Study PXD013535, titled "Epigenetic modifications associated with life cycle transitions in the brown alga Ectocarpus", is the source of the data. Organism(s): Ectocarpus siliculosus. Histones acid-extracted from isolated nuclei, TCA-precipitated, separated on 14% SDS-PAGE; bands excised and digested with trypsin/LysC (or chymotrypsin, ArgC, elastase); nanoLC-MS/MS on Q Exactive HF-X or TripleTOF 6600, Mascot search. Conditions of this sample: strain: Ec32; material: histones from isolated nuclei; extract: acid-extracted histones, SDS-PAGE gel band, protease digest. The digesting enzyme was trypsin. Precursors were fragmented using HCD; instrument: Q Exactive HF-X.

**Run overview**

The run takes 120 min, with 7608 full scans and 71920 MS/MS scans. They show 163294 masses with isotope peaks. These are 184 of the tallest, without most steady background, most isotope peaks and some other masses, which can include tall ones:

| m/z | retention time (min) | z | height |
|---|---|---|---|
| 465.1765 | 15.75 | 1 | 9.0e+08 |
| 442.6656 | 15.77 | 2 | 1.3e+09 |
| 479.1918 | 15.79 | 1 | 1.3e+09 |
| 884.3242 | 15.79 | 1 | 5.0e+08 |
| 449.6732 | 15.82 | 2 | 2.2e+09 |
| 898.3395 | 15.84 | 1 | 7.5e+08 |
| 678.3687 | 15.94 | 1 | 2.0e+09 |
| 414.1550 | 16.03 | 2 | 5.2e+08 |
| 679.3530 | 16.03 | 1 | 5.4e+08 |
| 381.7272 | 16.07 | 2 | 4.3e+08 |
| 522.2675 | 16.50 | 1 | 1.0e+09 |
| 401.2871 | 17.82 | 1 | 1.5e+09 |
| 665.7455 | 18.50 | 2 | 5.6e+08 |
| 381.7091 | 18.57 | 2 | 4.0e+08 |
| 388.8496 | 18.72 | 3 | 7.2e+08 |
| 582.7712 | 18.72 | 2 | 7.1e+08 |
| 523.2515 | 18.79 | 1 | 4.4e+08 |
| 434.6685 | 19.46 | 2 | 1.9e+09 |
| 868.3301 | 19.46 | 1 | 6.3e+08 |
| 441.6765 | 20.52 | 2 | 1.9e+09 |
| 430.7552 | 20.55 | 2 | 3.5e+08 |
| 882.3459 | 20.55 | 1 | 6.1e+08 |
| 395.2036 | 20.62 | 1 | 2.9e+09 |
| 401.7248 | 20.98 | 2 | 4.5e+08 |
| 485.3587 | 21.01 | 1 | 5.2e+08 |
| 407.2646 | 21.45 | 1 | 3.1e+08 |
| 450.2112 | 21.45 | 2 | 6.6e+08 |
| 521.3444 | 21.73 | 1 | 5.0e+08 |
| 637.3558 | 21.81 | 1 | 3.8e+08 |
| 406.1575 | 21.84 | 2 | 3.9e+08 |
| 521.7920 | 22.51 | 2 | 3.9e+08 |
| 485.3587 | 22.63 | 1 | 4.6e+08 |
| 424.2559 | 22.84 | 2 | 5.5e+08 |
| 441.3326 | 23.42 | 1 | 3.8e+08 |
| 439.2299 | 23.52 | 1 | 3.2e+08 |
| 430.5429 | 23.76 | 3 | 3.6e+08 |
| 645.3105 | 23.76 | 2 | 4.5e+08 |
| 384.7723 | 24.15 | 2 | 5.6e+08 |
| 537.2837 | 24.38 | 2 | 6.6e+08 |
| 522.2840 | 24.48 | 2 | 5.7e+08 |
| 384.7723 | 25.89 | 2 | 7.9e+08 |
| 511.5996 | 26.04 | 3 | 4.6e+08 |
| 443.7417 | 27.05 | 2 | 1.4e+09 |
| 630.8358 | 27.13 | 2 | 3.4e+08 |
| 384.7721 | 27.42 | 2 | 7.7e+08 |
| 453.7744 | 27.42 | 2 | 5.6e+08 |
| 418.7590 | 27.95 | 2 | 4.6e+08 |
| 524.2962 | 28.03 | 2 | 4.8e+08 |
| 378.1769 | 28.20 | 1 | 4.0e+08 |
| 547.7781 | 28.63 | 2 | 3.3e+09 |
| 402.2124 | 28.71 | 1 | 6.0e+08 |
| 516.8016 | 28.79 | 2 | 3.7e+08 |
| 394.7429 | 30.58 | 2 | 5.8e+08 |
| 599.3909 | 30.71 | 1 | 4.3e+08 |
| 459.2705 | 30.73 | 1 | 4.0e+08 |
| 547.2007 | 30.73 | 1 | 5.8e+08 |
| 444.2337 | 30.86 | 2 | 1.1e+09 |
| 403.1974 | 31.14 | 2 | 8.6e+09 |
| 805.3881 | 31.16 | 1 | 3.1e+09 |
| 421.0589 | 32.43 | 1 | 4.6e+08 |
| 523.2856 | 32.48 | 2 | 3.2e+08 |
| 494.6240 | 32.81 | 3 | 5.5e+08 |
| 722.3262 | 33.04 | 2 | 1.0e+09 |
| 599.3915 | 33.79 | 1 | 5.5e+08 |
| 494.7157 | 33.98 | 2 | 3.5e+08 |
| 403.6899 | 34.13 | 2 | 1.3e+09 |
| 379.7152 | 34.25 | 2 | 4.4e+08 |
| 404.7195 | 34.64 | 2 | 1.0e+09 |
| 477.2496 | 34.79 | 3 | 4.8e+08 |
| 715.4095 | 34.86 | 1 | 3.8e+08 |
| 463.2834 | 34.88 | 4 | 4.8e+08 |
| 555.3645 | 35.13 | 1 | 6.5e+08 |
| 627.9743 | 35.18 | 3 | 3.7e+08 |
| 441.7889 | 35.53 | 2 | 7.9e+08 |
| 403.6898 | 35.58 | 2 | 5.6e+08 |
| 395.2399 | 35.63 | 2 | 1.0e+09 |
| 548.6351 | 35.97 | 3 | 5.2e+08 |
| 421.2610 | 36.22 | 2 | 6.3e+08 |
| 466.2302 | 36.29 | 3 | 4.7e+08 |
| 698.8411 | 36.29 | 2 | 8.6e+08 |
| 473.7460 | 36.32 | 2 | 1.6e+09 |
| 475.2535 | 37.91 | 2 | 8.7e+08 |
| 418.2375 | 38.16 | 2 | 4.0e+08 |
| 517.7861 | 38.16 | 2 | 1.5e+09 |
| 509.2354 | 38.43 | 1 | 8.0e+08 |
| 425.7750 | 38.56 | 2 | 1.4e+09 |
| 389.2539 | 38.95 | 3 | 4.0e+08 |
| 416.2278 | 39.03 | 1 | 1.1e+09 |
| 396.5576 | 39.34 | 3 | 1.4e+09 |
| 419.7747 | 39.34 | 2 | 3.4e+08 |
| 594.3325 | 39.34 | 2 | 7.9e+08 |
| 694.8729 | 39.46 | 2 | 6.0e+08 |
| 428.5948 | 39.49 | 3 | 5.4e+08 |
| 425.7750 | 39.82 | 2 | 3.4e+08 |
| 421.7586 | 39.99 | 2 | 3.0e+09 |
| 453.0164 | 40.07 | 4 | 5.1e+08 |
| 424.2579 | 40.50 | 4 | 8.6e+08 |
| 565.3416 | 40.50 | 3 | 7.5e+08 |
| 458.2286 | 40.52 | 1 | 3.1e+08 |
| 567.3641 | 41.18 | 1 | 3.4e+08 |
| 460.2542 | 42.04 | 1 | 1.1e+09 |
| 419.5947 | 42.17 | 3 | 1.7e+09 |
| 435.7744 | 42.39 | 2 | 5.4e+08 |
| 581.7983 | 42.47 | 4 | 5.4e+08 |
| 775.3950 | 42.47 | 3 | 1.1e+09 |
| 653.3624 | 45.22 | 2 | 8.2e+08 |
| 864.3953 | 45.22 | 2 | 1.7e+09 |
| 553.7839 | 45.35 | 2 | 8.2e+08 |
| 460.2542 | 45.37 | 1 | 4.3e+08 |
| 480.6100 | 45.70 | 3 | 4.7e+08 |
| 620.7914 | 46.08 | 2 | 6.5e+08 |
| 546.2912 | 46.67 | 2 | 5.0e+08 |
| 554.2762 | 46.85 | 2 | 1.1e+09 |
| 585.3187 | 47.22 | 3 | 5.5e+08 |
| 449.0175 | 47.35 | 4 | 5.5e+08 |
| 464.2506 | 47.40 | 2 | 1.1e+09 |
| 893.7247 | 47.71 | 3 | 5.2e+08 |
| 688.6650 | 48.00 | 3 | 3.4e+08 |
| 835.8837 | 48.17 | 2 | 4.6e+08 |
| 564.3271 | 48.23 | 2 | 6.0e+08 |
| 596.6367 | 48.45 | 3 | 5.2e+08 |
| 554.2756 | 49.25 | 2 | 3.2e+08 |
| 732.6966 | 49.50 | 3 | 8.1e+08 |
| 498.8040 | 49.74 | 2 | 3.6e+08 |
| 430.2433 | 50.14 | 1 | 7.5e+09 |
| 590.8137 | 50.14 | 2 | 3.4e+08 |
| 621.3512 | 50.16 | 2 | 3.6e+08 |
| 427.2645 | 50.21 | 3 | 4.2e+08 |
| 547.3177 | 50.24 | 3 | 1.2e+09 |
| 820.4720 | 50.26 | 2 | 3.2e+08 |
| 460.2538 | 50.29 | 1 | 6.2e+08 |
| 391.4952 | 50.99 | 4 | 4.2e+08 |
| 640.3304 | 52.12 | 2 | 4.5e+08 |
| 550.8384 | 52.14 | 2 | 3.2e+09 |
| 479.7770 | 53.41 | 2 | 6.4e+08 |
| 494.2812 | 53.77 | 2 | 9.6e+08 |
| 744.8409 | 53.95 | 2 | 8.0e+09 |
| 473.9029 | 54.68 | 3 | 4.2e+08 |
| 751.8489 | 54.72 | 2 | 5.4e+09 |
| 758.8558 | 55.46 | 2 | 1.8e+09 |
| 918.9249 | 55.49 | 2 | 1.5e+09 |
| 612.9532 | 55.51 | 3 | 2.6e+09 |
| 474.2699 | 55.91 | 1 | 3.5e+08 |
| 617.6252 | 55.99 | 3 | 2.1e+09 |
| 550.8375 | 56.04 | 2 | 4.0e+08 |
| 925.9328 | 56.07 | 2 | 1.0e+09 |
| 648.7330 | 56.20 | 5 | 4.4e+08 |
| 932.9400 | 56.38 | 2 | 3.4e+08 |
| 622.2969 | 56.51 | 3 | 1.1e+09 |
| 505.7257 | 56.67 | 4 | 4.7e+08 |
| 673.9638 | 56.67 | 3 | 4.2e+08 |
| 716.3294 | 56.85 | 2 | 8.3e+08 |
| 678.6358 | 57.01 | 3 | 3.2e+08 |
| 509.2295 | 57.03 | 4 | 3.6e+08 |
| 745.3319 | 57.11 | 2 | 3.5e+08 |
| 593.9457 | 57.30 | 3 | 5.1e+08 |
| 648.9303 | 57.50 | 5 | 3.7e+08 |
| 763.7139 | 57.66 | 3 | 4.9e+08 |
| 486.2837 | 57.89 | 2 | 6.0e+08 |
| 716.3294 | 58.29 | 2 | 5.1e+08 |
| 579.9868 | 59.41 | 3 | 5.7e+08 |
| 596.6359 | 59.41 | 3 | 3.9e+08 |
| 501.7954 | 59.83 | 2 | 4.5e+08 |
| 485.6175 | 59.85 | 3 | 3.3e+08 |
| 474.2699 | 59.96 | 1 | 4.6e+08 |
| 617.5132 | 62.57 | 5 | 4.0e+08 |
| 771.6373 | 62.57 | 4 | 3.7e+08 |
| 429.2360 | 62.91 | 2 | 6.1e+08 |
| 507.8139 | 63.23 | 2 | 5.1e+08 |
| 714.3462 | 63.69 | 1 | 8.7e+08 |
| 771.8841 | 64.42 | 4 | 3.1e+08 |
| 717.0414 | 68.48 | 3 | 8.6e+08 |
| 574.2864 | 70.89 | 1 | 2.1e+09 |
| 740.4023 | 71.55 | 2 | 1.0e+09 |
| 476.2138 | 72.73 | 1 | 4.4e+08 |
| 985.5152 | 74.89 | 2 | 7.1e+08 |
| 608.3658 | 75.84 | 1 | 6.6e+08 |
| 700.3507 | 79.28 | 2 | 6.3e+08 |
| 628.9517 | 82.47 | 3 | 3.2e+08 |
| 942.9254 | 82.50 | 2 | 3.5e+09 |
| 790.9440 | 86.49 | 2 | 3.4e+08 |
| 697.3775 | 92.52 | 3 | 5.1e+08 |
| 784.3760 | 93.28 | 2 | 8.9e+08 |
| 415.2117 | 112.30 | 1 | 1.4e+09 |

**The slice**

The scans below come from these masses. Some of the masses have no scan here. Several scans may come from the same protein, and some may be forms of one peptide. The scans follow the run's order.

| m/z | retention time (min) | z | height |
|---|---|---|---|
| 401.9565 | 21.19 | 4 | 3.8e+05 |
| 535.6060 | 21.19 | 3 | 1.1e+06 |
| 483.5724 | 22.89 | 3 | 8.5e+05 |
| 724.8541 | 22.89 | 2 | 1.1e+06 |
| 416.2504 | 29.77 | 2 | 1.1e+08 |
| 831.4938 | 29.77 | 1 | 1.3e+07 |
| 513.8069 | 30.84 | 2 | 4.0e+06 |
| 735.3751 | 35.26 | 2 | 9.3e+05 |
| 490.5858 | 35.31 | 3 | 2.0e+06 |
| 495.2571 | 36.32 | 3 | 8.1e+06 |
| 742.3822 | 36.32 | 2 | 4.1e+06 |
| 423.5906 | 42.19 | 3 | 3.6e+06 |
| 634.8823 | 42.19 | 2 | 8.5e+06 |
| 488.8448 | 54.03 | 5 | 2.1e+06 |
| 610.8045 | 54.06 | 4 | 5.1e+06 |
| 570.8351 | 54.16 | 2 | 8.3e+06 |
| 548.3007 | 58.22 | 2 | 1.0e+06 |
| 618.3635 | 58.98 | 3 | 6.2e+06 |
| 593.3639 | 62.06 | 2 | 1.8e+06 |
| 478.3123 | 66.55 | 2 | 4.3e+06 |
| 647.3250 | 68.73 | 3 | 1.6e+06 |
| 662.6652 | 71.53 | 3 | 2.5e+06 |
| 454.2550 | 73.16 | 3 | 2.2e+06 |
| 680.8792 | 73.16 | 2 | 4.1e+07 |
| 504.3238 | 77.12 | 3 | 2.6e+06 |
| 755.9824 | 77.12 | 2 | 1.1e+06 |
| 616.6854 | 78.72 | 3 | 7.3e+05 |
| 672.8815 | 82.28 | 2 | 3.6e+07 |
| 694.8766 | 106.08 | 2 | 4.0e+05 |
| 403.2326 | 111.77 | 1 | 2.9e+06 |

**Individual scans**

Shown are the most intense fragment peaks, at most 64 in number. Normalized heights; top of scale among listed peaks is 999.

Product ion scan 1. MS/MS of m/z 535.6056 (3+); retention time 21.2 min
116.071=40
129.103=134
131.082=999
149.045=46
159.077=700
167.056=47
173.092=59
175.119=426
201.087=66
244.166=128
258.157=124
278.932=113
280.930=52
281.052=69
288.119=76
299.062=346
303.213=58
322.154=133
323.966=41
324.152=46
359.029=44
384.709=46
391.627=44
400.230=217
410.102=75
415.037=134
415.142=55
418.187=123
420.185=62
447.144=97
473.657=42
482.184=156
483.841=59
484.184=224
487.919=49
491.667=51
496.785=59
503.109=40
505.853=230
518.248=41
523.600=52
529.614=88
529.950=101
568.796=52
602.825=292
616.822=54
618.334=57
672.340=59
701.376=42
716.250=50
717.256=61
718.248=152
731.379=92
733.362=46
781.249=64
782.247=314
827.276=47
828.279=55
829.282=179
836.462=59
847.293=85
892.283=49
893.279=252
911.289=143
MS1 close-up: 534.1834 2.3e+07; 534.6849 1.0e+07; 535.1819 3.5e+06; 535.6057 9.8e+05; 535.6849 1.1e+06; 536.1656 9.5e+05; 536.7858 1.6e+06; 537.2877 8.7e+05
Top candidate: (ac)-TTQNKEKDWEKR - fairly high, 90%
Marked peaks: 116.07 (a1); 175.12 (y1); 303.21 (y2); 487.92 (y11(3+)); 616.82 (y9(2+)); 618.33 (y4); 672.34 (y10-NH3(2+)); 731.38 (y11(2+)); 733.36 (y5)

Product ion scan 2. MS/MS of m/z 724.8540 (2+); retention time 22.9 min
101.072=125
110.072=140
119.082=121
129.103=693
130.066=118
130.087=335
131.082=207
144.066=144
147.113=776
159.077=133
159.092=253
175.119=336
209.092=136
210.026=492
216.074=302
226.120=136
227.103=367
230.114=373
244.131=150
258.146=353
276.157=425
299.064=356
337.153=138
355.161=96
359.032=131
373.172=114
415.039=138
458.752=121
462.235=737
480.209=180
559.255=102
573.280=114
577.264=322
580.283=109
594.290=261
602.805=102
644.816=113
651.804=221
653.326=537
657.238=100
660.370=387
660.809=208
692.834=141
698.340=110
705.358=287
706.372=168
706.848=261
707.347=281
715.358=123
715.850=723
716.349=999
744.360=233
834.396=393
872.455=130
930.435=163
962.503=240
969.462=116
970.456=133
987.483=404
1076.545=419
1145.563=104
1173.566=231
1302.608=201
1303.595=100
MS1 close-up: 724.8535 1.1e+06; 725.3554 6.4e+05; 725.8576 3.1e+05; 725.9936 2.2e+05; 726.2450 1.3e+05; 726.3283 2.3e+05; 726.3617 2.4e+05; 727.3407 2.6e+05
Relative to scan 1, the neutral mass is about 156.10 Da lighter. Moved by the same mass, divided by the ion's charge: scan 1's y2 to 147.11 (y1 here), y4 to 462.24 (y3 here), y5 to 577.26 (y4 here), y11(2+) to 653.33 (y10(2+) here).
Top candidate: (ac)-TTQNKEKDWEK - high, 99%
Marked peaks: 101.07 (imm. Q); 129.10 (y1-H2O); 130.09 (y1-NH3); 144.07 (b1); 147.11 (y1); 159.09 (imm. W); 227.10 (b2-H2O); 230.11 (int TQ); 244.13 (int KD); 258.15 (y2-H2O); 276.16 (y2); 355.16 (b3-H2O); 373.17 (b3); 462.24 (y3); 559.26 (y4-H2O); 577.26 (y4); 594.29 (y9-NH3(2+)); 602.81 (y9(2+)); 644.82 (y10-NH3(2+)); 651.80 (b10(2+)); 653.33 (y10(2+)); 705.36 (y5); 715.85 (p-H2O(2+)); 716.35 (p-NH3(2+)); 744.36 (b6); 834.40 (y6); 872.46 (b7); 962.50 (y7); 969.46 (b8-H2O); 970.46 (b8-NH3); 987.48 (b8); 1076.55 (y8); 1145.56 (a9); 1173.57 (b9); 1302.61 (b10)

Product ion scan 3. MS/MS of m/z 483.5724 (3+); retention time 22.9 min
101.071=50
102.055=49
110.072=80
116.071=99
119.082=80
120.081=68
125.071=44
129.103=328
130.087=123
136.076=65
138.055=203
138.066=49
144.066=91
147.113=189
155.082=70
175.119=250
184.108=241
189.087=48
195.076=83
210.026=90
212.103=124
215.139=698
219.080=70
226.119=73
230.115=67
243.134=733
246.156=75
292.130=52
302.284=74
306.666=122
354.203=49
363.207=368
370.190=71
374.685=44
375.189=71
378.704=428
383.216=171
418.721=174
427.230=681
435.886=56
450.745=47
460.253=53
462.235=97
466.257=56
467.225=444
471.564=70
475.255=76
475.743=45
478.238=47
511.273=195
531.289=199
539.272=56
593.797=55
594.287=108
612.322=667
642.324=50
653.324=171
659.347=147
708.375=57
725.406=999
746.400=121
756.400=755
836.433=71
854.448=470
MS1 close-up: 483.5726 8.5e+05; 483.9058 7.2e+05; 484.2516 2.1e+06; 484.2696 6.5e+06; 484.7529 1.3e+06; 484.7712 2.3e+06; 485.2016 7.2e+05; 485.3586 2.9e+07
Same neutral mass as scan 2, at another charge and at about the same time. Shared peaks include scan 2's b1, y1, y3 and y10(2+).
Top candidate: (ac)-TTQNKEKDWEK - medium, 80%
Marked peaks: 101.07 (imm. Q); 102.06 (imm. E); 116.07 (a1); 129.10 (y1-H2O); 130.09 (y1-NH3); 144.07 (b1); 147.11 (y1); 435.89 (y10(3+)); 462.24 (y3); 593.80 (y9-H2O(2+)); 594.29 (y9-NH3(2+)); 653.32 (y10(2+)); 854.45 (b7-H2O)
Probably mixed in: IEITQHAR (2+), giving 175.12 (y1); 243.13 (b2); 246.16 (y2); 383.22 (y3); 511.27 (y4); 612.32 (y5); 725.41 (y6)

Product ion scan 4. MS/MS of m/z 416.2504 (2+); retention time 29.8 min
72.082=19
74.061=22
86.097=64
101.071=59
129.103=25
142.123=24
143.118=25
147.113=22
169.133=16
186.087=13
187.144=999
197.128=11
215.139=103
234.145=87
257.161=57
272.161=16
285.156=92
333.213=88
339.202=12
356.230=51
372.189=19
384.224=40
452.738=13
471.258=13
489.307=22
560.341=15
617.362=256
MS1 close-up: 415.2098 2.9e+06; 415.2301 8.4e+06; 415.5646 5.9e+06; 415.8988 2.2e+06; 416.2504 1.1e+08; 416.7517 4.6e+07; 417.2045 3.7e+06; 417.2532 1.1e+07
Top candidate: TIGAGVVSK - high, 99%
Marked peaks: 72.08 (imm. V); 74.06 (a1); 86.10 (imm. L/I); 129.10 (y1-H2O); 147.11 (y1); 186.09 (int GAG); 187.14 (a2); 197.13 (b2-H2O); 215.14 (b2); 234.15 (y2); 272.16 (b3); 285.16 (int GAGV); 333.21 (y3); 489.31 (y5); 560.34 (y6); 617.36 (y7)

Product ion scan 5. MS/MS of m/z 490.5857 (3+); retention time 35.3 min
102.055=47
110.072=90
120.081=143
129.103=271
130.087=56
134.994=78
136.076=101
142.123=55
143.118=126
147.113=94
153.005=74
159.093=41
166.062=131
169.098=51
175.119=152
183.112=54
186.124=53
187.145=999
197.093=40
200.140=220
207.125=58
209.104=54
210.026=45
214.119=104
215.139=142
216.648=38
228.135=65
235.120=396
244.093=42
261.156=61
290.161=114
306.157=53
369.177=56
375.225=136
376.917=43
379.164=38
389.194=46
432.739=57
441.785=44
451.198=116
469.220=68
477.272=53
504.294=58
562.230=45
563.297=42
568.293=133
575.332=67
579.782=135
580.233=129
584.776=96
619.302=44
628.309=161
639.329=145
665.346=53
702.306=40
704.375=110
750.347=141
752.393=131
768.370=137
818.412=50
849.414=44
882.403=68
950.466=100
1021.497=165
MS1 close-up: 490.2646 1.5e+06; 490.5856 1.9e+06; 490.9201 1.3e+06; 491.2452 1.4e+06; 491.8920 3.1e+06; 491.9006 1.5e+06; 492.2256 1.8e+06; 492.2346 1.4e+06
Top candidate: TIPHATVGIEC(cam)GSK - high, 99%
Marked peaks: 102.06 (imm. E); 110.07 (imm. H); 129.10 (y1-H2O); 130.09 (y1-NH3); 147.11 (y1); 187.15 (a2); 215.14 (b2); 306.16 (int PHA); 451.20 (y4); 562.23 (y5-H2O); 563.30 (int PHATVG); 579.78 (y11(2+)); 619.30 (y12-H2O(2+)); 628.31 (y12(2+)); 750.35 (y7); 849.41 (y8); 950.47 (y9); 1021.50 (y10)
Probably mixed in: VNEAVM(ox)FR (2+), giving 175.12 (y1); 214.12 (b2); 469.22 (y3); 568.29 (y4); 639.33 (y5); 768.37 (y6)

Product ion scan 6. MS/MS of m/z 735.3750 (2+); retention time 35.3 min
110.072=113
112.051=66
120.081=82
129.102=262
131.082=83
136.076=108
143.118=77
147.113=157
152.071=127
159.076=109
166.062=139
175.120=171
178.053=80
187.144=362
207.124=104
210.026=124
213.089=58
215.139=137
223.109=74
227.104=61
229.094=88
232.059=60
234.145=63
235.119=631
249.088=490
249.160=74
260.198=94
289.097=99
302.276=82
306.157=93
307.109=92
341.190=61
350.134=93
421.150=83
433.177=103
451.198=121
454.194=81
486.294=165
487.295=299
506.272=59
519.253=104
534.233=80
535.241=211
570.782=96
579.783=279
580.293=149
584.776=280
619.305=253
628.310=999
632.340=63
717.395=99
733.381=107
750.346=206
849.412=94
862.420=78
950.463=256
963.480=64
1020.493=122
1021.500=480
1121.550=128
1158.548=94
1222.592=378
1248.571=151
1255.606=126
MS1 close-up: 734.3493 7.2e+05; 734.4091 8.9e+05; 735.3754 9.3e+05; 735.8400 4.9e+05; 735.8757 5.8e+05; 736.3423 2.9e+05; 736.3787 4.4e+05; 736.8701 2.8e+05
Same neutral mass as scan 5, at another charge and at about the same time. Shared peaks include that scan's y1, y4, y7, y8, y9, y10, y11(2+) and y12(2+).
Top candidate: TIPHATVGIEC(cam)GSK - high, 99%
Marked peaks: 110.07 (imm. H); 129.10 (y1-H2O); 147.11 (y1); 187.14 (a2); 215.14 (b2); 234.15 (y2); 306.16 (int PHA); 451.20 (y4); 506.27 (int PHATV); 570.78 (y11-H2O(2+)); 579.78 (y11(2+)); 619.31 (y12-H2O(2+)); 628.31 (y12(2+)); 750.35 (y7); 849.41 (y8); 950.46 (y9); 1021.50 (y10); 1255.61 (y12)

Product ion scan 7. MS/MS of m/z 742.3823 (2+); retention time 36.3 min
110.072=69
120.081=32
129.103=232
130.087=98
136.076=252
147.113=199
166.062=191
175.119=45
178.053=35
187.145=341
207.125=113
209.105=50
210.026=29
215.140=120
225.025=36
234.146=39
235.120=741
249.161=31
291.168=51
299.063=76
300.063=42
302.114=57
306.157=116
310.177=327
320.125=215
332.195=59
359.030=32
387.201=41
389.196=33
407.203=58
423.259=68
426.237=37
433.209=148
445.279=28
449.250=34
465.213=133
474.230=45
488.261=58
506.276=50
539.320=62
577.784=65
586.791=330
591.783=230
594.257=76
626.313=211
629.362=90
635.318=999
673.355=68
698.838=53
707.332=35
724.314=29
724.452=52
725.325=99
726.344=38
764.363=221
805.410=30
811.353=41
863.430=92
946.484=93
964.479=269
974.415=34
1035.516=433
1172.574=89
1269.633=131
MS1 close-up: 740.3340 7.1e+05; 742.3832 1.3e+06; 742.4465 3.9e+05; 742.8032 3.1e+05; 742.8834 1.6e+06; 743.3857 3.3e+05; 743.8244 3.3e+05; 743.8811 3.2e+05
Compared with scan 6, the neutral mass is about 14.01 Da heavier. Recurring here: that scan's b2, y1 and y2. Shifted by that mass: that scan's y4 to 465.21, y7 to 764.36, y8 to 863.43, y9 to 964.48, y10 to 1035.52.
Top candidate: TIPHATVGIEC(pam)GSK - fairly high, 90%
Marked peaks: 110.07 (imm. H); 129.10 (y1-H2O); 130.09 (y1-NH3); 147.11 (y1); 187.15 (a2); 207.13 (int PH-CO); 209.11 (int HA); 215.14 (b2); 234.15 (y2); 235.12 (int PH); 291.17 (y3); 306.16 (int PHA); 407.20 (int PHAT); 449.25 (b4); 465.21 (y4); 474.23 (y9-NH3(2+)); 506.28 (int PHATV); 577.78 (y11-H2O(2+)); 586.79 (y11(2+)); 594.26 (y5); 626.31 (y12-H2O(2+)); 635.32 (y12(2+)); 764.36 (y7); 863.43 (y8); 964.48 (y9); 1035.52 (y10); 1172.57 (y11); 1269.63 (y12)

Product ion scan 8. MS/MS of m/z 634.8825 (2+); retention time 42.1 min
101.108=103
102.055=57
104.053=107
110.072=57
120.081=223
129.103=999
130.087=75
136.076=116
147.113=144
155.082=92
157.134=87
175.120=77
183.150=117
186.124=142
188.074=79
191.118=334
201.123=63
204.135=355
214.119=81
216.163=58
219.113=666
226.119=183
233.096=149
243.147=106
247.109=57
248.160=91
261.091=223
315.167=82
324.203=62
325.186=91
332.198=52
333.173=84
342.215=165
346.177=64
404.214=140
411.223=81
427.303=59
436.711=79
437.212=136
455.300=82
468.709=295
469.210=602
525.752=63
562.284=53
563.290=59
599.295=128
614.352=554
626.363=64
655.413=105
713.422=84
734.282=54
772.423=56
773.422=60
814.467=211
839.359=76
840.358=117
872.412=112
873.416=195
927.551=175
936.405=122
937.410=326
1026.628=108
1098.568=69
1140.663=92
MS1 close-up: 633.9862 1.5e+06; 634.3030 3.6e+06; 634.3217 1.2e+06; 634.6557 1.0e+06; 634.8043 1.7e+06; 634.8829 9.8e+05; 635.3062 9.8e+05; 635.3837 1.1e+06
Top candidate: KNVITVPIAEGK - high, 99%
Marked peaks: 101.11 (a1); 102.06 (imm. E); 129.10 (y1-H2O); 130.09 (y1-NH3); 147.11 (y1); 186.12 (y2-H2O); 204.14 (y2); 226.12 (b2-NH3); 243.15 (b2); 315.17 (y3-H2O); 324.20 (b3-H2O); 325.19 (b3-NH3); 333.17 (y3); 342.22 (b3); 404.21 (y4); 411.22 (int PIAE); 427.30 (a4); 455.30 (b4); 614.35 (y6); 626.36 (p-NH3(2+)); 655.41 (b6); 713.42 (y7); 814.47 (y8); 927.55 (y9); 1026.63 (y10); 1140.66 (y11)

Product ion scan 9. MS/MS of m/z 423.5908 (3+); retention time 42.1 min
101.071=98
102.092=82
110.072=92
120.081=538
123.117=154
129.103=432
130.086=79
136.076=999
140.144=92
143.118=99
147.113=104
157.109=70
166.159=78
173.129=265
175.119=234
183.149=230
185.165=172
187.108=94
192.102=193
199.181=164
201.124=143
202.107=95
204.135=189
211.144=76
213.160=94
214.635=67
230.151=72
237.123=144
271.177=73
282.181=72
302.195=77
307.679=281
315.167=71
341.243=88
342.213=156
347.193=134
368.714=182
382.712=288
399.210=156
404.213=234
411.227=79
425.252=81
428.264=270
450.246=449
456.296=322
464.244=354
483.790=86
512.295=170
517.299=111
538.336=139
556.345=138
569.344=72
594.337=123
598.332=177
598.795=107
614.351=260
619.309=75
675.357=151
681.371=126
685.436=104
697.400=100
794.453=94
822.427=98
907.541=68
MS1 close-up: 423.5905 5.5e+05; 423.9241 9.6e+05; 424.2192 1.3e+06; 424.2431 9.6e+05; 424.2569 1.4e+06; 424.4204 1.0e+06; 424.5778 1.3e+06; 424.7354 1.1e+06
The same neutral mass as scan 8, at another charge and at about the same time. Recurring here: scan 8's b3, y1, y2, y4 and y6.
Top candidate: KNVITVPIAEGK - high, 98%
Marked peaks: 129.10 (y1-H2O); 130.09 (y1-NH3); 147.11 (y1); 187.11 (y2-NH3); 204.14 (y2); 307.68 (y6(2+)); 315.17 (y3-H2O); 342.21 (b3); 404.21 (y4); 517.30 (y5); 538.34 (b5-H2O); 556.35 (b5); 614.35 (y6)
Probably mixed in: YTVLISPHVNK (3+), giving 594.34 (y5); 681.37 (y6); 794.45 (y7); 907.54 (y8)

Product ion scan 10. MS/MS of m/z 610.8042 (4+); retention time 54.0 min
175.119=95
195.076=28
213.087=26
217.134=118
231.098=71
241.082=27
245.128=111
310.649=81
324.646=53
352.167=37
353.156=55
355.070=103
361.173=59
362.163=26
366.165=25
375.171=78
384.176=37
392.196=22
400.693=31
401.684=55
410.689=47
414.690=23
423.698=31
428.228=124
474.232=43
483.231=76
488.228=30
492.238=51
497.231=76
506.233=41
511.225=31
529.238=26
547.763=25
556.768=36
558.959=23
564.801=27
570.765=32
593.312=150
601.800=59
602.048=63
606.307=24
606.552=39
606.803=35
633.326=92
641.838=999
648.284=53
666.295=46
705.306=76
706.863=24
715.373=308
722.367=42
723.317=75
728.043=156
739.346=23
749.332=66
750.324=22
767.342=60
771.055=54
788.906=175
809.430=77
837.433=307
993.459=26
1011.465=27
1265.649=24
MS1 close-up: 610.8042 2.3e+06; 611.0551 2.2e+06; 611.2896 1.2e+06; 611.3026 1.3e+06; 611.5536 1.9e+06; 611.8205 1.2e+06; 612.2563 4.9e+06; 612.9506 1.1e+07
Top candidate: EEGGRHTPFFPGYRPQFYVR - high, 99%
Marked peaks: 175.12 (y1); 217.13 (int PF-CO); 231.10 (a2); 241.08 (b2-H2O); 245.13 (int PF); 324.65 (b6-H2O(2+)); 375.17 (b7-H2O(2+)); 384.18 (b7(2+)); 392.20 (int PFF); 423.70 (b8-H2O(2+)); 428.23 (y10(3+)); 497.23 (b9-H2O(2+)); 506.23 (b9(2+)); 511.23 (b5-H2O); 529.24 (b5); 564.80 (y8(2+)); 570.77 (b10-H2O(2+)); 593.31 (y9(2+)); 606.31 (p-H2O(4+)); 606.55 (p-NH3(4+)); 606.80 (p-NH3(4+) iso1); 633.33 (y10-NH3(2+)); 641.84 (y10(2+)); 648.28 (b6-H2O); 666.30 (b6); 706.86 (y11-NH3(2+)); 715.37 (y11(2+)); 728.04 (y18(3+)); 739.35 (a7); 749.33 (b7-H2O); 750.32 (b7-NH3); 767.34 (b7); 771.06 (y19(3+)); 788.91 (y12(2+)); 809.43 (y6); 837.43 (y13(2+)); 993.46 (b9-H2O); 1011.47 (b9); 1265.65 (y10-NH3)

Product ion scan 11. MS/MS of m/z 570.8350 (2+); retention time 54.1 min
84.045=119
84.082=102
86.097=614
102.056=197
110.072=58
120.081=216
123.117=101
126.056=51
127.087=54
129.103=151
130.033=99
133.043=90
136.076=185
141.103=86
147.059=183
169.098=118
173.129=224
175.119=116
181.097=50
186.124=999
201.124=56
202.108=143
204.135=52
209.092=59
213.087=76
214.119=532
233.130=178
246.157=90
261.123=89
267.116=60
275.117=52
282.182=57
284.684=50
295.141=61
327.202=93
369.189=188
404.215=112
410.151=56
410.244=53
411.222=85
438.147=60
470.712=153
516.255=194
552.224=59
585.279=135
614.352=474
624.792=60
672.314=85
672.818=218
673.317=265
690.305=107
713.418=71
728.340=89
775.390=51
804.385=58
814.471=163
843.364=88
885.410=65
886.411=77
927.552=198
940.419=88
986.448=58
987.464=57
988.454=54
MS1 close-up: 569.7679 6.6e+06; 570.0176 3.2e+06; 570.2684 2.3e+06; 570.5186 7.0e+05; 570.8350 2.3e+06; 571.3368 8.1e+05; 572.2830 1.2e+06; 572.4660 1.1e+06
Against scan 8, this peptide measures about 128.10 Da lighter. The peaks in common include scan 8's y2, y4, y6, y7, y8 and y9. Shifted by that mass: that scan's b3 to 214.12 (b2 here), b4 to 327.20 (b3 here).
Top candidate: NVITVPIAEGK - high, 99%
Marked peaks: 84.05 (imm. E-H2O); 84.08 (imm. K-NH3); 86.10 (imm. L/I); 102.06 (imm. E); 129.10 (y1-H2O); 186.12 (a2); 204.14 (y2); 214.12 (b2); 282.18 (int PIA); 327.20 (b3); 404.22 (y4); 410.24 (b4-H2O); 411.22 (b4-NH3); 614.35 (y6); 713.42 (y7); 814.47 (y8); 927.55 (y9)

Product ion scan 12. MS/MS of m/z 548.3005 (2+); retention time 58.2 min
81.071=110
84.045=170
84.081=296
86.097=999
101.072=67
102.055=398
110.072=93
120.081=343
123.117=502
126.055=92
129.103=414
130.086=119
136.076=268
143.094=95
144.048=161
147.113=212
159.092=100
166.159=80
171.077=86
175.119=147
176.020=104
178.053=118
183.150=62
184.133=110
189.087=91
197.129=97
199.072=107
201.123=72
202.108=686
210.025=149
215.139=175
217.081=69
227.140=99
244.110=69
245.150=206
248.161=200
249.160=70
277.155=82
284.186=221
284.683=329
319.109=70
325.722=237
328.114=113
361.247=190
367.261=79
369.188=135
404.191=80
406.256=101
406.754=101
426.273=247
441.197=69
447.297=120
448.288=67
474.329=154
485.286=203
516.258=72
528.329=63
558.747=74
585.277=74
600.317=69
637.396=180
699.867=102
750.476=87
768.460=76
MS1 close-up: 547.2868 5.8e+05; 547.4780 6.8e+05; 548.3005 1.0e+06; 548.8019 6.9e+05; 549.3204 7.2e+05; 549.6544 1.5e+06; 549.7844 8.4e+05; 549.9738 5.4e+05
Top candidate: ESELYILTK - high, 99%
Marked peaks: 84.05 (imm. E-H2O); 84.08 (imm. K-NH3); 86.10 (imm. L/I); 102.06 (a1); 129.10 (y1-H2O); 130.09 (y1-NH3); 136.08 (imm. Y); 147.11 (y1); 189.09 (a2); 199.07 (b2-H2O); 217.08 (b2); 248.16 (y2); 328.11 (b3-H2O); 361.25 (y3); 441.20 (b4-H2O); 474.33 (y4); 637.40 (y5); 750.48 (y6)

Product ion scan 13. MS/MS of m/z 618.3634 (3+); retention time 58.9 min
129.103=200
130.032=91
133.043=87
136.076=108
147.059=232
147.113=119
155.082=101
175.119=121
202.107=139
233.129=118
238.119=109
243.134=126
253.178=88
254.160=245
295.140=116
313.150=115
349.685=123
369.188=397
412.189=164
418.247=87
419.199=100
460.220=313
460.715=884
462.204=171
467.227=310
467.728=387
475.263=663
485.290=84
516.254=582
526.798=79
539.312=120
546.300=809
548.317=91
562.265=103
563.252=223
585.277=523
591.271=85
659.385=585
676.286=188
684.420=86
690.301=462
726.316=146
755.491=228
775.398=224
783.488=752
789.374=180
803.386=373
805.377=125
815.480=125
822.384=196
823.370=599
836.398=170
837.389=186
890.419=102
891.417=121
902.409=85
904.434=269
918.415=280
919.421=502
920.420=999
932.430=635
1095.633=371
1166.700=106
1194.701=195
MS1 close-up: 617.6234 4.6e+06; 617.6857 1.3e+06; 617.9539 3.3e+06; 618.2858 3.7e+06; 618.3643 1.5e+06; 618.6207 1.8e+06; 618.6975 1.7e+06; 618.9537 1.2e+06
Top candidate: VFIRPAVPGTGVIAGGSVR - high, 99%
Marked peaks: 175.12 (y1); 313.15 (int PGTG); 475.26 (y5); 526.80 (y12-H2O(2+)); 539.31 (b11-H2O(2+)); 546.30 (y6); 548.32 (b11(2+)); 659.39 (y7); 684.42 (b6); 755.49 (a7); 783.49 (b7); 815.48 (y9); 1095.63 (b11); 1166.70 (a12); 1194.70 (b12)

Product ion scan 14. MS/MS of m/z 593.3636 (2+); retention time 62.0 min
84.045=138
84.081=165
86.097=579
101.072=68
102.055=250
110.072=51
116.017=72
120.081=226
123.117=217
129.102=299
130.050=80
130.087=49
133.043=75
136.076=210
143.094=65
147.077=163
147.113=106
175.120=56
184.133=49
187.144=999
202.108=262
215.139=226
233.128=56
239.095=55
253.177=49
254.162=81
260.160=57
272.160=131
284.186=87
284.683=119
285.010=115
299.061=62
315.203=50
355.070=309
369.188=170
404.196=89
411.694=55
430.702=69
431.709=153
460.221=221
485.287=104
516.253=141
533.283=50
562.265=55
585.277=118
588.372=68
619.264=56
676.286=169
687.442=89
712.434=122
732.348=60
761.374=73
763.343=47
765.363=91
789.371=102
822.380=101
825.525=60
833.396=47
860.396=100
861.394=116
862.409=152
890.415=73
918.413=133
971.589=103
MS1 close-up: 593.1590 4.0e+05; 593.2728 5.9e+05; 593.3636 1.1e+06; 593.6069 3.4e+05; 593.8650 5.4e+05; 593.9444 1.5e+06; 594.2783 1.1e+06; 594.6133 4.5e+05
Compared with scan 4, the neutral mass is about 354.23 Da heavier. The peaks in common include scan 4's b2 and b3. Moved by the same mass: scan 4's y2 to 588.37 (y5 here), y3 to 687.44 (y6 here), y7 to 971.59 (y10 here).
Top candidate: TIGAGVVSKIIQ - high, 99%
Marked peaks: 84.05 (imm. Q-NH3); 84.08 (imm. K-NH3); 86.10 (imm. L/I); 101.07 (imm. Q); 130.05 (y1-NH3); 147.08 (y1); 187.14 (a2); 215.14 (b2); 260.16 (y2); 272.16 (b3); 315.20 (int VSK); 588.37 (y5); 687.44 (y6); 825.53 (y8-H2O); 971.59 (y10)

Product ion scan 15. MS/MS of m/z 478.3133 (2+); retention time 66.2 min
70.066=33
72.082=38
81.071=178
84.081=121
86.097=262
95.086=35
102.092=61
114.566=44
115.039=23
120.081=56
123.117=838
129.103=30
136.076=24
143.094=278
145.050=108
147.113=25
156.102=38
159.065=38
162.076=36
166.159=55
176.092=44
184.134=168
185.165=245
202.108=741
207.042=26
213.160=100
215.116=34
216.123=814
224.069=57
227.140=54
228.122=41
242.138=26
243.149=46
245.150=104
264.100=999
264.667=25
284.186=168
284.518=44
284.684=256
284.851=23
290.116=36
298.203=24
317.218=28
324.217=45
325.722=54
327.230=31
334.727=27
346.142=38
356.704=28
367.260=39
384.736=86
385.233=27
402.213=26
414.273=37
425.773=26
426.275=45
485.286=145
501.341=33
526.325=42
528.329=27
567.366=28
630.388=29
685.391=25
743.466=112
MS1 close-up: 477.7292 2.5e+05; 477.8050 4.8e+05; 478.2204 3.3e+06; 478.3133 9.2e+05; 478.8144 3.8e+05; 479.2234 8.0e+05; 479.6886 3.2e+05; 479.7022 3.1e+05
Top candidate: IVLELAGIK - fairly high, 90%
Marked peaks: 72.08 (imm. V); 84.08 (imm. K-NH3); 86.10 (imm. L/I); 129.10 (y1-H2O); 147.11 (y1); 185.17 (a2); 213.16 (b2); 317.22 (y3); 501.34 (y5); 630.39 (y6); 743.47 (y7)

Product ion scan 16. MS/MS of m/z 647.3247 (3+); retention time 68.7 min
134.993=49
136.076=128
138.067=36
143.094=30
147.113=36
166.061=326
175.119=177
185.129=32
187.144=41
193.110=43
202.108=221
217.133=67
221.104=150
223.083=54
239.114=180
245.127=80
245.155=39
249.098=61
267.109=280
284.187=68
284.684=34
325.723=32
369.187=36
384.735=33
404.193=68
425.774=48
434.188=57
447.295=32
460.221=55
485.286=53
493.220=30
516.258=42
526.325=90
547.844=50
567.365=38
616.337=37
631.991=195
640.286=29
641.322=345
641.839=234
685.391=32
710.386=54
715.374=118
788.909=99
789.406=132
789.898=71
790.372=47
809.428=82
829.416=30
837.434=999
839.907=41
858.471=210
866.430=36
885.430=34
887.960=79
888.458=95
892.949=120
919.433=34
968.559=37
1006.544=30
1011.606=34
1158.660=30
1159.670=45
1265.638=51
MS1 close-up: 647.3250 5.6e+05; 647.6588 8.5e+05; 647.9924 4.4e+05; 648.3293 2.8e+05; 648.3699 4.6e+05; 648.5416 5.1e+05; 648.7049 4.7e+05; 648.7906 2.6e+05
Against scan 10, this peptide measures about 500.24 Da lighter. The peaks in common include scan 10's y1, y6, y10(2+), y11(2+), y12(2+) and y13(2+). Shifted by that mass: that scan's b6 to 166.06 (b1 here), b7 to 267.11 (b2 here).
Top candidate: (fo)-HTPFFPGYRPQFYVR - fairly high, 85%
Marked peaks: 136.08 (imm. Y); 138.07 (a1); 166.06 (b1); 175.12 (y1); 217.13 (int PF-CO); 239.11 (a2); 245.13 (int PF); 249.10 (b2-H2O); 267.11 (b2); 493.22 (b4-H2O); 640.29 (b5-H2O); 641.32 (p-H2O(3+)); 641.84 (y10(2+)); 715.37 (y11(2+)); 788.91 (y12(2+)); 789.41 (y12(2+) iso1); 809.43 (y6); 837.43 (y13(2+)); 887.96 (y14(2+)); 888.46 (y14(2+) iso1); 1265.64 (y10-NH3)

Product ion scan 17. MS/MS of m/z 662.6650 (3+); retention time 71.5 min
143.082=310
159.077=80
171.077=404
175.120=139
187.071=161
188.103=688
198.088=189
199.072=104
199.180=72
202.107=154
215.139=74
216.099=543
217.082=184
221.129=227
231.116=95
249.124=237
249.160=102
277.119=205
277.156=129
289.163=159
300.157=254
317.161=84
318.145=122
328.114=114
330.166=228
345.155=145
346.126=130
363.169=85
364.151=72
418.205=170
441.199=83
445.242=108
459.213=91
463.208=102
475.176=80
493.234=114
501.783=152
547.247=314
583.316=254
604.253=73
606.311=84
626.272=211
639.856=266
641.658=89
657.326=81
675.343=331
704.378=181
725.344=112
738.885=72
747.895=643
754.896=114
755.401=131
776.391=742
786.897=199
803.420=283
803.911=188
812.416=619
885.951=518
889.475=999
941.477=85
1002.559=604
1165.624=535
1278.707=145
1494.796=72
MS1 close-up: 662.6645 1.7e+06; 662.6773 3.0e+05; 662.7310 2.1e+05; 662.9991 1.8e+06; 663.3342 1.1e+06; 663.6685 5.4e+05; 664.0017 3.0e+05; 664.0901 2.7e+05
Top candidate: NTFESELYILTKEEGGR - high, 99%
Marked peaks: 159.08 (int EG-CO); 175.12 (y1); 187.07 (int EG); 188.10 (a2); 198.09 (b2-H2O); 199.07 (b2-NH3); 215.14 (int LT); 216.10 (b2); 217.08 (int ES); 221.13 (int TF-CO); 249.12 (int TF); 249.16 (int LY-CO); 277.12 (int FE); 277.16 (int LY); 289.16 (y3); 328.11 (int ESE-H2O); 330.17 (int SEL); 345.16 (b3-H2O); 346.13 (int ESE); 363.17 (b3); 364.15 (int FES); 418.21 (y4); 445.24 (y8(2+)); 459.21 (int ESEL); 501.78 (y9(2+)); 547.25 (y5); 583.32 (y10(2+)); 639.86 (y11(2+)); 657.33 (y6-H2O); 675.34 (y6); 704.38 (y12(2+)); 738.89 (y13-H2O(2+)); 747.90 (y13(2+)); 776.39 (y7); 812.42 (y14(2+)); 885.95 (y15(2+)); 889.48 (y8); 1002.56 (y9); 1165.62 (y10); 1278.71 (y11)

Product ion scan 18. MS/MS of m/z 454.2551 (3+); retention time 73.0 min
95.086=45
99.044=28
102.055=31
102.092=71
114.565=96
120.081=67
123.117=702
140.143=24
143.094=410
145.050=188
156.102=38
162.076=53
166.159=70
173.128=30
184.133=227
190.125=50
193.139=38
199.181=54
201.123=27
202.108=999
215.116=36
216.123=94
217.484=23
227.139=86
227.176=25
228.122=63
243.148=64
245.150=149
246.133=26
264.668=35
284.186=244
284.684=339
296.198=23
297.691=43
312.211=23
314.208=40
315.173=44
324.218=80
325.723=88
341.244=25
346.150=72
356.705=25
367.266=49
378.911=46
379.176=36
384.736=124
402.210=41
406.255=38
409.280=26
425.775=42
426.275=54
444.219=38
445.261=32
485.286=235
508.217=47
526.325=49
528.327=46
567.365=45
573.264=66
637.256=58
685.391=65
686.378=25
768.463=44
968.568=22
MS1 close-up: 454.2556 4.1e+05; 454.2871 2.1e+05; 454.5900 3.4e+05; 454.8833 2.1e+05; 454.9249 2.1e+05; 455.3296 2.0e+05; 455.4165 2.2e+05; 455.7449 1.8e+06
Top candidate: LISLIAIEEGM(ox)R - fairly high, 90%
Marked peaks: 102.06 (imm. E); 199.18 (a2); 227.18 (b2); 296.20 (b3-H2O); 314.21 (b3); 379.18 (y3); 409.28 (b4-H2O); 444.22 (y4-CH4SO); 508.22 (y4); 573.26 (y5-CH4SO); 637.26 (y5)

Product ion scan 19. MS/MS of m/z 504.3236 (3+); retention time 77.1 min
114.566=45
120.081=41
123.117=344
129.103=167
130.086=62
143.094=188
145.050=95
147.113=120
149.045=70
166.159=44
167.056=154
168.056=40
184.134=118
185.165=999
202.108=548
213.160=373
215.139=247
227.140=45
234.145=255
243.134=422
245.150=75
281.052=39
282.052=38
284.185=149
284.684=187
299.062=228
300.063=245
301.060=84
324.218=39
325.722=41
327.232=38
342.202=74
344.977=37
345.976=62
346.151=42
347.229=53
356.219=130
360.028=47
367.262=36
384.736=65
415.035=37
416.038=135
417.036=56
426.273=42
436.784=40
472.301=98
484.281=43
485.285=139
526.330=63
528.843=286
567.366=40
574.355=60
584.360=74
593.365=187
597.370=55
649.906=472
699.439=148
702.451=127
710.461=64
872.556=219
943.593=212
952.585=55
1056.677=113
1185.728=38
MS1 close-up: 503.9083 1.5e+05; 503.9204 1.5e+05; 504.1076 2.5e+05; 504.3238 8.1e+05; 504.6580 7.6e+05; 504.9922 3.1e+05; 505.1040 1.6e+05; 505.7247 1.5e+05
Compared with scan 15, the neutral mass is about 555.34 Da heavier. Recurring here: that scan's b2 and y1. Moved by the same mass: scan 15's y3 to 872.56 (y8 here), y5 to 1056.68 (y10 here), y6 to 1185.73 (y11 here).
Top candidate: IVLELAGIKNILSK - high, 99%
Marked peaks: 129.10 (y1-H2O); 130.09 (y1-NH3); 147.11 (y1); 185.17 (a2); 213.16 (b2); 215.14 (int LE-CO); 234.15 (y2); 243.13 (int LE); 342.20 (int VLE); 347.23 (y3); 356.22 (int LEL); 436.78 (y8(2+)); 472.30 (y9(2+)); 526.33 (b10(2+)); 528.84 (y10(2+)); 574.36 (y5); 584.36 (y11-H2O(2+)); 593.37 (y11(2+)); 649.91 (y12(2+)); 699.44 (y13(2+)); 702.45 (y6); 872.56 (y8); 943.59 (y9); 1056.68 (y10); 1185.73 (y11)

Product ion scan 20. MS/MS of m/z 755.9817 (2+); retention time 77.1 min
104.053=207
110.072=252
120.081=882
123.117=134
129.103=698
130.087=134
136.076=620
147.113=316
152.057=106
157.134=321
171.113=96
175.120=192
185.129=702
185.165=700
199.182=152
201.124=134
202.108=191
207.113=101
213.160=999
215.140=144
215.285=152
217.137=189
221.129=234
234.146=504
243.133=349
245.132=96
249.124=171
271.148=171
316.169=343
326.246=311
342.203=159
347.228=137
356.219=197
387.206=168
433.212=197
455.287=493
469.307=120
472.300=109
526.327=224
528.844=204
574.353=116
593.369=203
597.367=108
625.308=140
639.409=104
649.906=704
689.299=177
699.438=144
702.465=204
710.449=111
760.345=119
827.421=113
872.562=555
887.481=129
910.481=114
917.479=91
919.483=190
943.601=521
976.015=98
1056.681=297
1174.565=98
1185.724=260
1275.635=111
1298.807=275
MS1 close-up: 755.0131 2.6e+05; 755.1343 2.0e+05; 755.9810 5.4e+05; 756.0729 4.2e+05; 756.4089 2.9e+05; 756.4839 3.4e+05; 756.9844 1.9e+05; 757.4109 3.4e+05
Same neutral mass as scan 19, in a different charge state and at about the same time. Recurring here: that scan's y9, y9(2+), y10, y10(2+), y11, y11(2+), y12(2+) and y13(2+).
Top candidate: IVLELAGIKNILSK - high, 99%
Marked peaks: 129.10 (y1-H2O); 130.09 (y1-NH3); 147.11 (y1); 157.13 (int LA-CO); 171.11 (int GI); 185.13 (int LA); 185.17 (a2); 201.12 (int LS); 213.16 (b2); 215.14 (int LE-CO); 234.15 (y2); 243.13 (int LE); 326.25 (b3); 342.20 (int VLE); 347.23 (y3); 356.22 (int LEL); 455.29 (b4); 469.31 (b9(2+)); 472.30 (y9(2+)); 526.33 (b10(2+)); 528.84 (y10(2+)); 574.35 (y5); 593.37 (y11(2+)); 639.41 (b6); 649.91 (y12(2+)); 699.44 (y13(2+)); 872.56 (y8); 943.60 (y9); 1056.68 (y10); 1185.72 (y11); 1298.81 (y12)

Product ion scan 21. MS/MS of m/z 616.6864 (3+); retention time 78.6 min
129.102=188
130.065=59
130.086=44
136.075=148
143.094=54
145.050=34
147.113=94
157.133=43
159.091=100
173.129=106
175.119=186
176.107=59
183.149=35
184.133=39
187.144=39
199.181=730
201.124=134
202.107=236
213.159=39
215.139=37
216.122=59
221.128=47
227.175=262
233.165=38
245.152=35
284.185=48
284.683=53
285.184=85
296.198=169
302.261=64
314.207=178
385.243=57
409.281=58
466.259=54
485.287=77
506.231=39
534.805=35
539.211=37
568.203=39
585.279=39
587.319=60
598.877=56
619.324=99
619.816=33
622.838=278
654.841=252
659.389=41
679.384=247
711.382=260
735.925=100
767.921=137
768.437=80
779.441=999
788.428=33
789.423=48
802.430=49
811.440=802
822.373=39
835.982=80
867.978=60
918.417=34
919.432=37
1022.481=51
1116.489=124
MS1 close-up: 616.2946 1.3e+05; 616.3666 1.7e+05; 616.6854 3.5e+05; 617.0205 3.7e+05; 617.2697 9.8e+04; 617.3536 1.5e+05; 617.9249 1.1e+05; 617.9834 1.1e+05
Top candidate: LISLIAIEEGM(ox)RFAIR - fairly high, 90%
Marked peaks: 173.13 (int IS-CO); 175.12 (y1); 199.18 (a2); 201.12 (int IS); 227.18 (b2); 296.20 (b3-H2O); 314.21 (b3); 385.24 (int SLIA); 409.28 (b4-H2O); 587.32 (y10-CH4SO(2+)); 619.32 (y10(2+)); 622.84 (y11-CH4SO(2+)); 654.84 (y11(2+)); 679.38 (y12-CH4SO(2+)); 711.38 (y12(2+)); 735.93 (y13-CH4SO(2+)); 767.92 (y13(2+)); 779.44 (y14-CH4SO(2+)); 802.43 (y14-H2O(2+)); 811.44 (y14(2+)); 835.98 (y15-CH4SO(2+)); 867.98 (y15(2+))

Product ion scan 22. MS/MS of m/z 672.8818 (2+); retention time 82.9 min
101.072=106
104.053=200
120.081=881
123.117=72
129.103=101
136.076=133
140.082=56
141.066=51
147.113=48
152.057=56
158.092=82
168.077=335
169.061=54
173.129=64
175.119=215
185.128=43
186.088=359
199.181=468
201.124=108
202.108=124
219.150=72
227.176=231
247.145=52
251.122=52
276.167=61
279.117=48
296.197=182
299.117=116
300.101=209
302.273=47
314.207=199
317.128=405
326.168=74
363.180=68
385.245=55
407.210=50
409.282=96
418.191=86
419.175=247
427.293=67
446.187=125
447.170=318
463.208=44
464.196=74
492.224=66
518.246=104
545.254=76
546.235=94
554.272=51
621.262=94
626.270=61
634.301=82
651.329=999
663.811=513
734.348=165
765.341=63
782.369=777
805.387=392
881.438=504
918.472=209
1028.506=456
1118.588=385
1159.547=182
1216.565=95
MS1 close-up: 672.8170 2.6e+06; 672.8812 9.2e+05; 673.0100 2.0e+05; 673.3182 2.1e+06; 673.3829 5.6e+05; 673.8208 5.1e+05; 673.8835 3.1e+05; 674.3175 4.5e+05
Against scan 18, this peptide measures about 15.99 Da lighter. Recurring here: that scan's b2 and b3. Shifted by that mass: that scan's y3 to 363.18, y4 to 492.22, y5 to 621.26.
Top candidate: LISLIAIEEGMR - high, 99%
Marked peaks: 104.05 (imm. M); 158.09 (y1-NH3); 175.12 (y1); 199.18 (a2); 227.18 (b2); 296.20 (b3-H2O); 314.21 (b3); 363.18 (y3); 385.25 (int SLIA); 409.28 (b4-H2O); 427.29 (b4); 492.22 (y4); 621.26 (y5); 734.35 (y6); 805.39 (y7); 918.47 (y8); 1118.59 (y10)
Probably mixed in: QGMFVMPFMTR (2+), giving 186.09 (b2); 276.17 (y2); 317.13 (b3); 407.21 (y3); 464.20 (b4); 554.27 (y4); 651.33 (y5); 782.37 (y6); 881.44 (y7); 1028.51 (y8); 1159.55 (y9); 1216.57 (y10)

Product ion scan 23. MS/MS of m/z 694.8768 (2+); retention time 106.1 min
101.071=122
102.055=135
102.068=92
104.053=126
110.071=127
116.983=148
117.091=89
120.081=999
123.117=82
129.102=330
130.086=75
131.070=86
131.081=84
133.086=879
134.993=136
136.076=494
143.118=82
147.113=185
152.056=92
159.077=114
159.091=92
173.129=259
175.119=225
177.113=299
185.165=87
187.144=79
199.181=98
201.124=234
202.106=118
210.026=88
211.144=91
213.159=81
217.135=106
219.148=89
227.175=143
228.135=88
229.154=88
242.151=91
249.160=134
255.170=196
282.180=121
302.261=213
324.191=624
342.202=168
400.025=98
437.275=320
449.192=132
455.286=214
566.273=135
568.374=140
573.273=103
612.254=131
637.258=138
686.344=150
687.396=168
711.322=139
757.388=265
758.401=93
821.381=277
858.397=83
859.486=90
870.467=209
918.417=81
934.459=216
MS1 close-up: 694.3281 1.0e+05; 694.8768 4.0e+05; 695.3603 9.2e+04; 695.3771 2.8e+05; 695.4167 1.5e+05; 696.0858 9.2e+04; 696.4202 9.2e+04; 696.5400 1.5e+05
Against scan 18, the neutral mass is about 28.00 Da heavier. Shared peaks include scan 18's y5. Shifted by that mass: scan 18's b2 to 255.17, b3 to 342.20.
Top candidate: (fo)-LISLIAIEEGM(ox)R - fairly high, 90%
Marked peaks: 102.06 (imm. E); 104.05 (imm. M); 175.12 (y1); 227.18 (a2); 255.17 (b2); 324.19 (b3-H2O); 342.20 (b3); 437.28 (b4-H2O); 455.29 (b4); 568.37 (b5); 637.26 (y5); 686.34 (y6-CH4SO); 821.38 (y7); 870.47 (y8-CH4SO); 934.46 (y8)

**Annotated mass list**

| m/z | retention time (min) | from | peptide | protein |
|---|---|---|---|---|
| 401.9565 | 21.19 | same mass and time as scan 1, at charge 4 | (ac)-TTQNKEKDWEKR | rps5 |
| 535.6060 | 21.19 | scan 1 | (ac)-TTQNKEKDWEKR | rps5 |
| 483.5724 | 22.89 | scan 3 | (ac)-TTQNKEKDWEK (uncertain) | rps5, if the peptide is right |
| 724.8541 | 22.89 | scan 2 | (ac)-TTQNKEKDWEK | rps5 |
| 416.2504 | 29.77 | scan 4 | TIGAGVVSK | tufA |
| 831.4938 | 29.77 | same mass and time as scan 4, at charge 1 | TIGAGVVSK | tufA |
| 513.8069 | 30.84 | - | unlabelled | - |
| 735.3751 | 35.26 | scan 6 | TIPHATVGIEC(cam)GSK | rps5 |
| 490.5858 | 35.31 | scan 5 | TIPHATVGIEC(cam)GSK | rps5 |
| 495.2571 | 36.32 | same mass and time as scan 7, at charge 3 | TIPHATVGIEC(pam)GSK | rps5 |
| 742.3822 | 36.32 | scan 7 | TIPHATVGIEC(pam)GSK | rps5 |
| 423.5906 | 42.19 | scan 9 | KNVITVPIAEGK | rps5 |
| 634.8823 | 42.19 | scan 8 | KNVITVPIAEGK | rps5 |
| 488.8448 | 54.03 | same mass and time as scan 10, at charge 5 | EEGGRHTPFFPGYRPQFYVR | tufA |
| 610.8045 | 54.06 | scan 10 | EEGGRHTPFFPGYRPQFYVR | tufA |
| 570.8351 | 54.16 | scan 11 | NVITVPIAEGK | rps5 |
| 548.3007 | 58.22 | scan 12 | ESELYILTK | tufA |
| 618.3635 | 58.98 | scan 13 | VFIRPAVPGTGVIAGGSVR | rps5 |
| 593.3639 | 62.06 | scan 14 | TIGAGVVSKIIQ | tufA |
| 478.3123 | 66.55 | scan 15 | IVLELAGIK | rps5 |
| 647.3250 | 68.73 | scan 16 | (fo)-HTPFFPGYRPQFYVR | tufA |
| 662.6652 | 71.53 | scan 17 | NTFESELYILTKEEGGR | tufA |
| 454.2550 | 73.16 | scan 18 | LISLIAIEEGM(ox)R | tufA |
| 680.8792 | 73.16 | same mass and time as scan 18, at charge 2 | LISLIAIEEGM(ox)R | tufA |
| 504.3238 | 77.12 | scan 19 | IVLELAGIKNILSK | rps5 |
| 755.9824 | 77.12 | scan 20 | IVLELAGIKNILSK | rps5 |
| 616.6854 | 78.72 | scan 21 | LISLIAIEEGM(ox)RFAIR | tufA |
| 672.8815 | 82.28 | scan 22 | LISLIAIEEGMR | tufA |
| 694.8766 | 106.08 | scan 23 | (fo)-LISLIAIEEGM(ox)R | tufA |
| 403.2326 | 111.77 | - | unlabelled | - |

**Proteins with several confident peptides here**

- Scans 1, 2, 5, 6, 7, 8, 9, 11, 13, 15, 19 and 20: 8 peptides of Small ribosomal subunit protein uS5c (rps5, D1J736). These scans cover residues 2-13 and 68-126 of its 167 residues. Scan 3 may belong here too.
- Scans 4, 10, 12, 14, 16, 17, 18, 21, 22 and 23: 8 peptides of Elongation factor Tu, chloroplastic (tufA, D1J725). These scans cover residues 313-344, 378-393 and 398-409 of its 409 residues.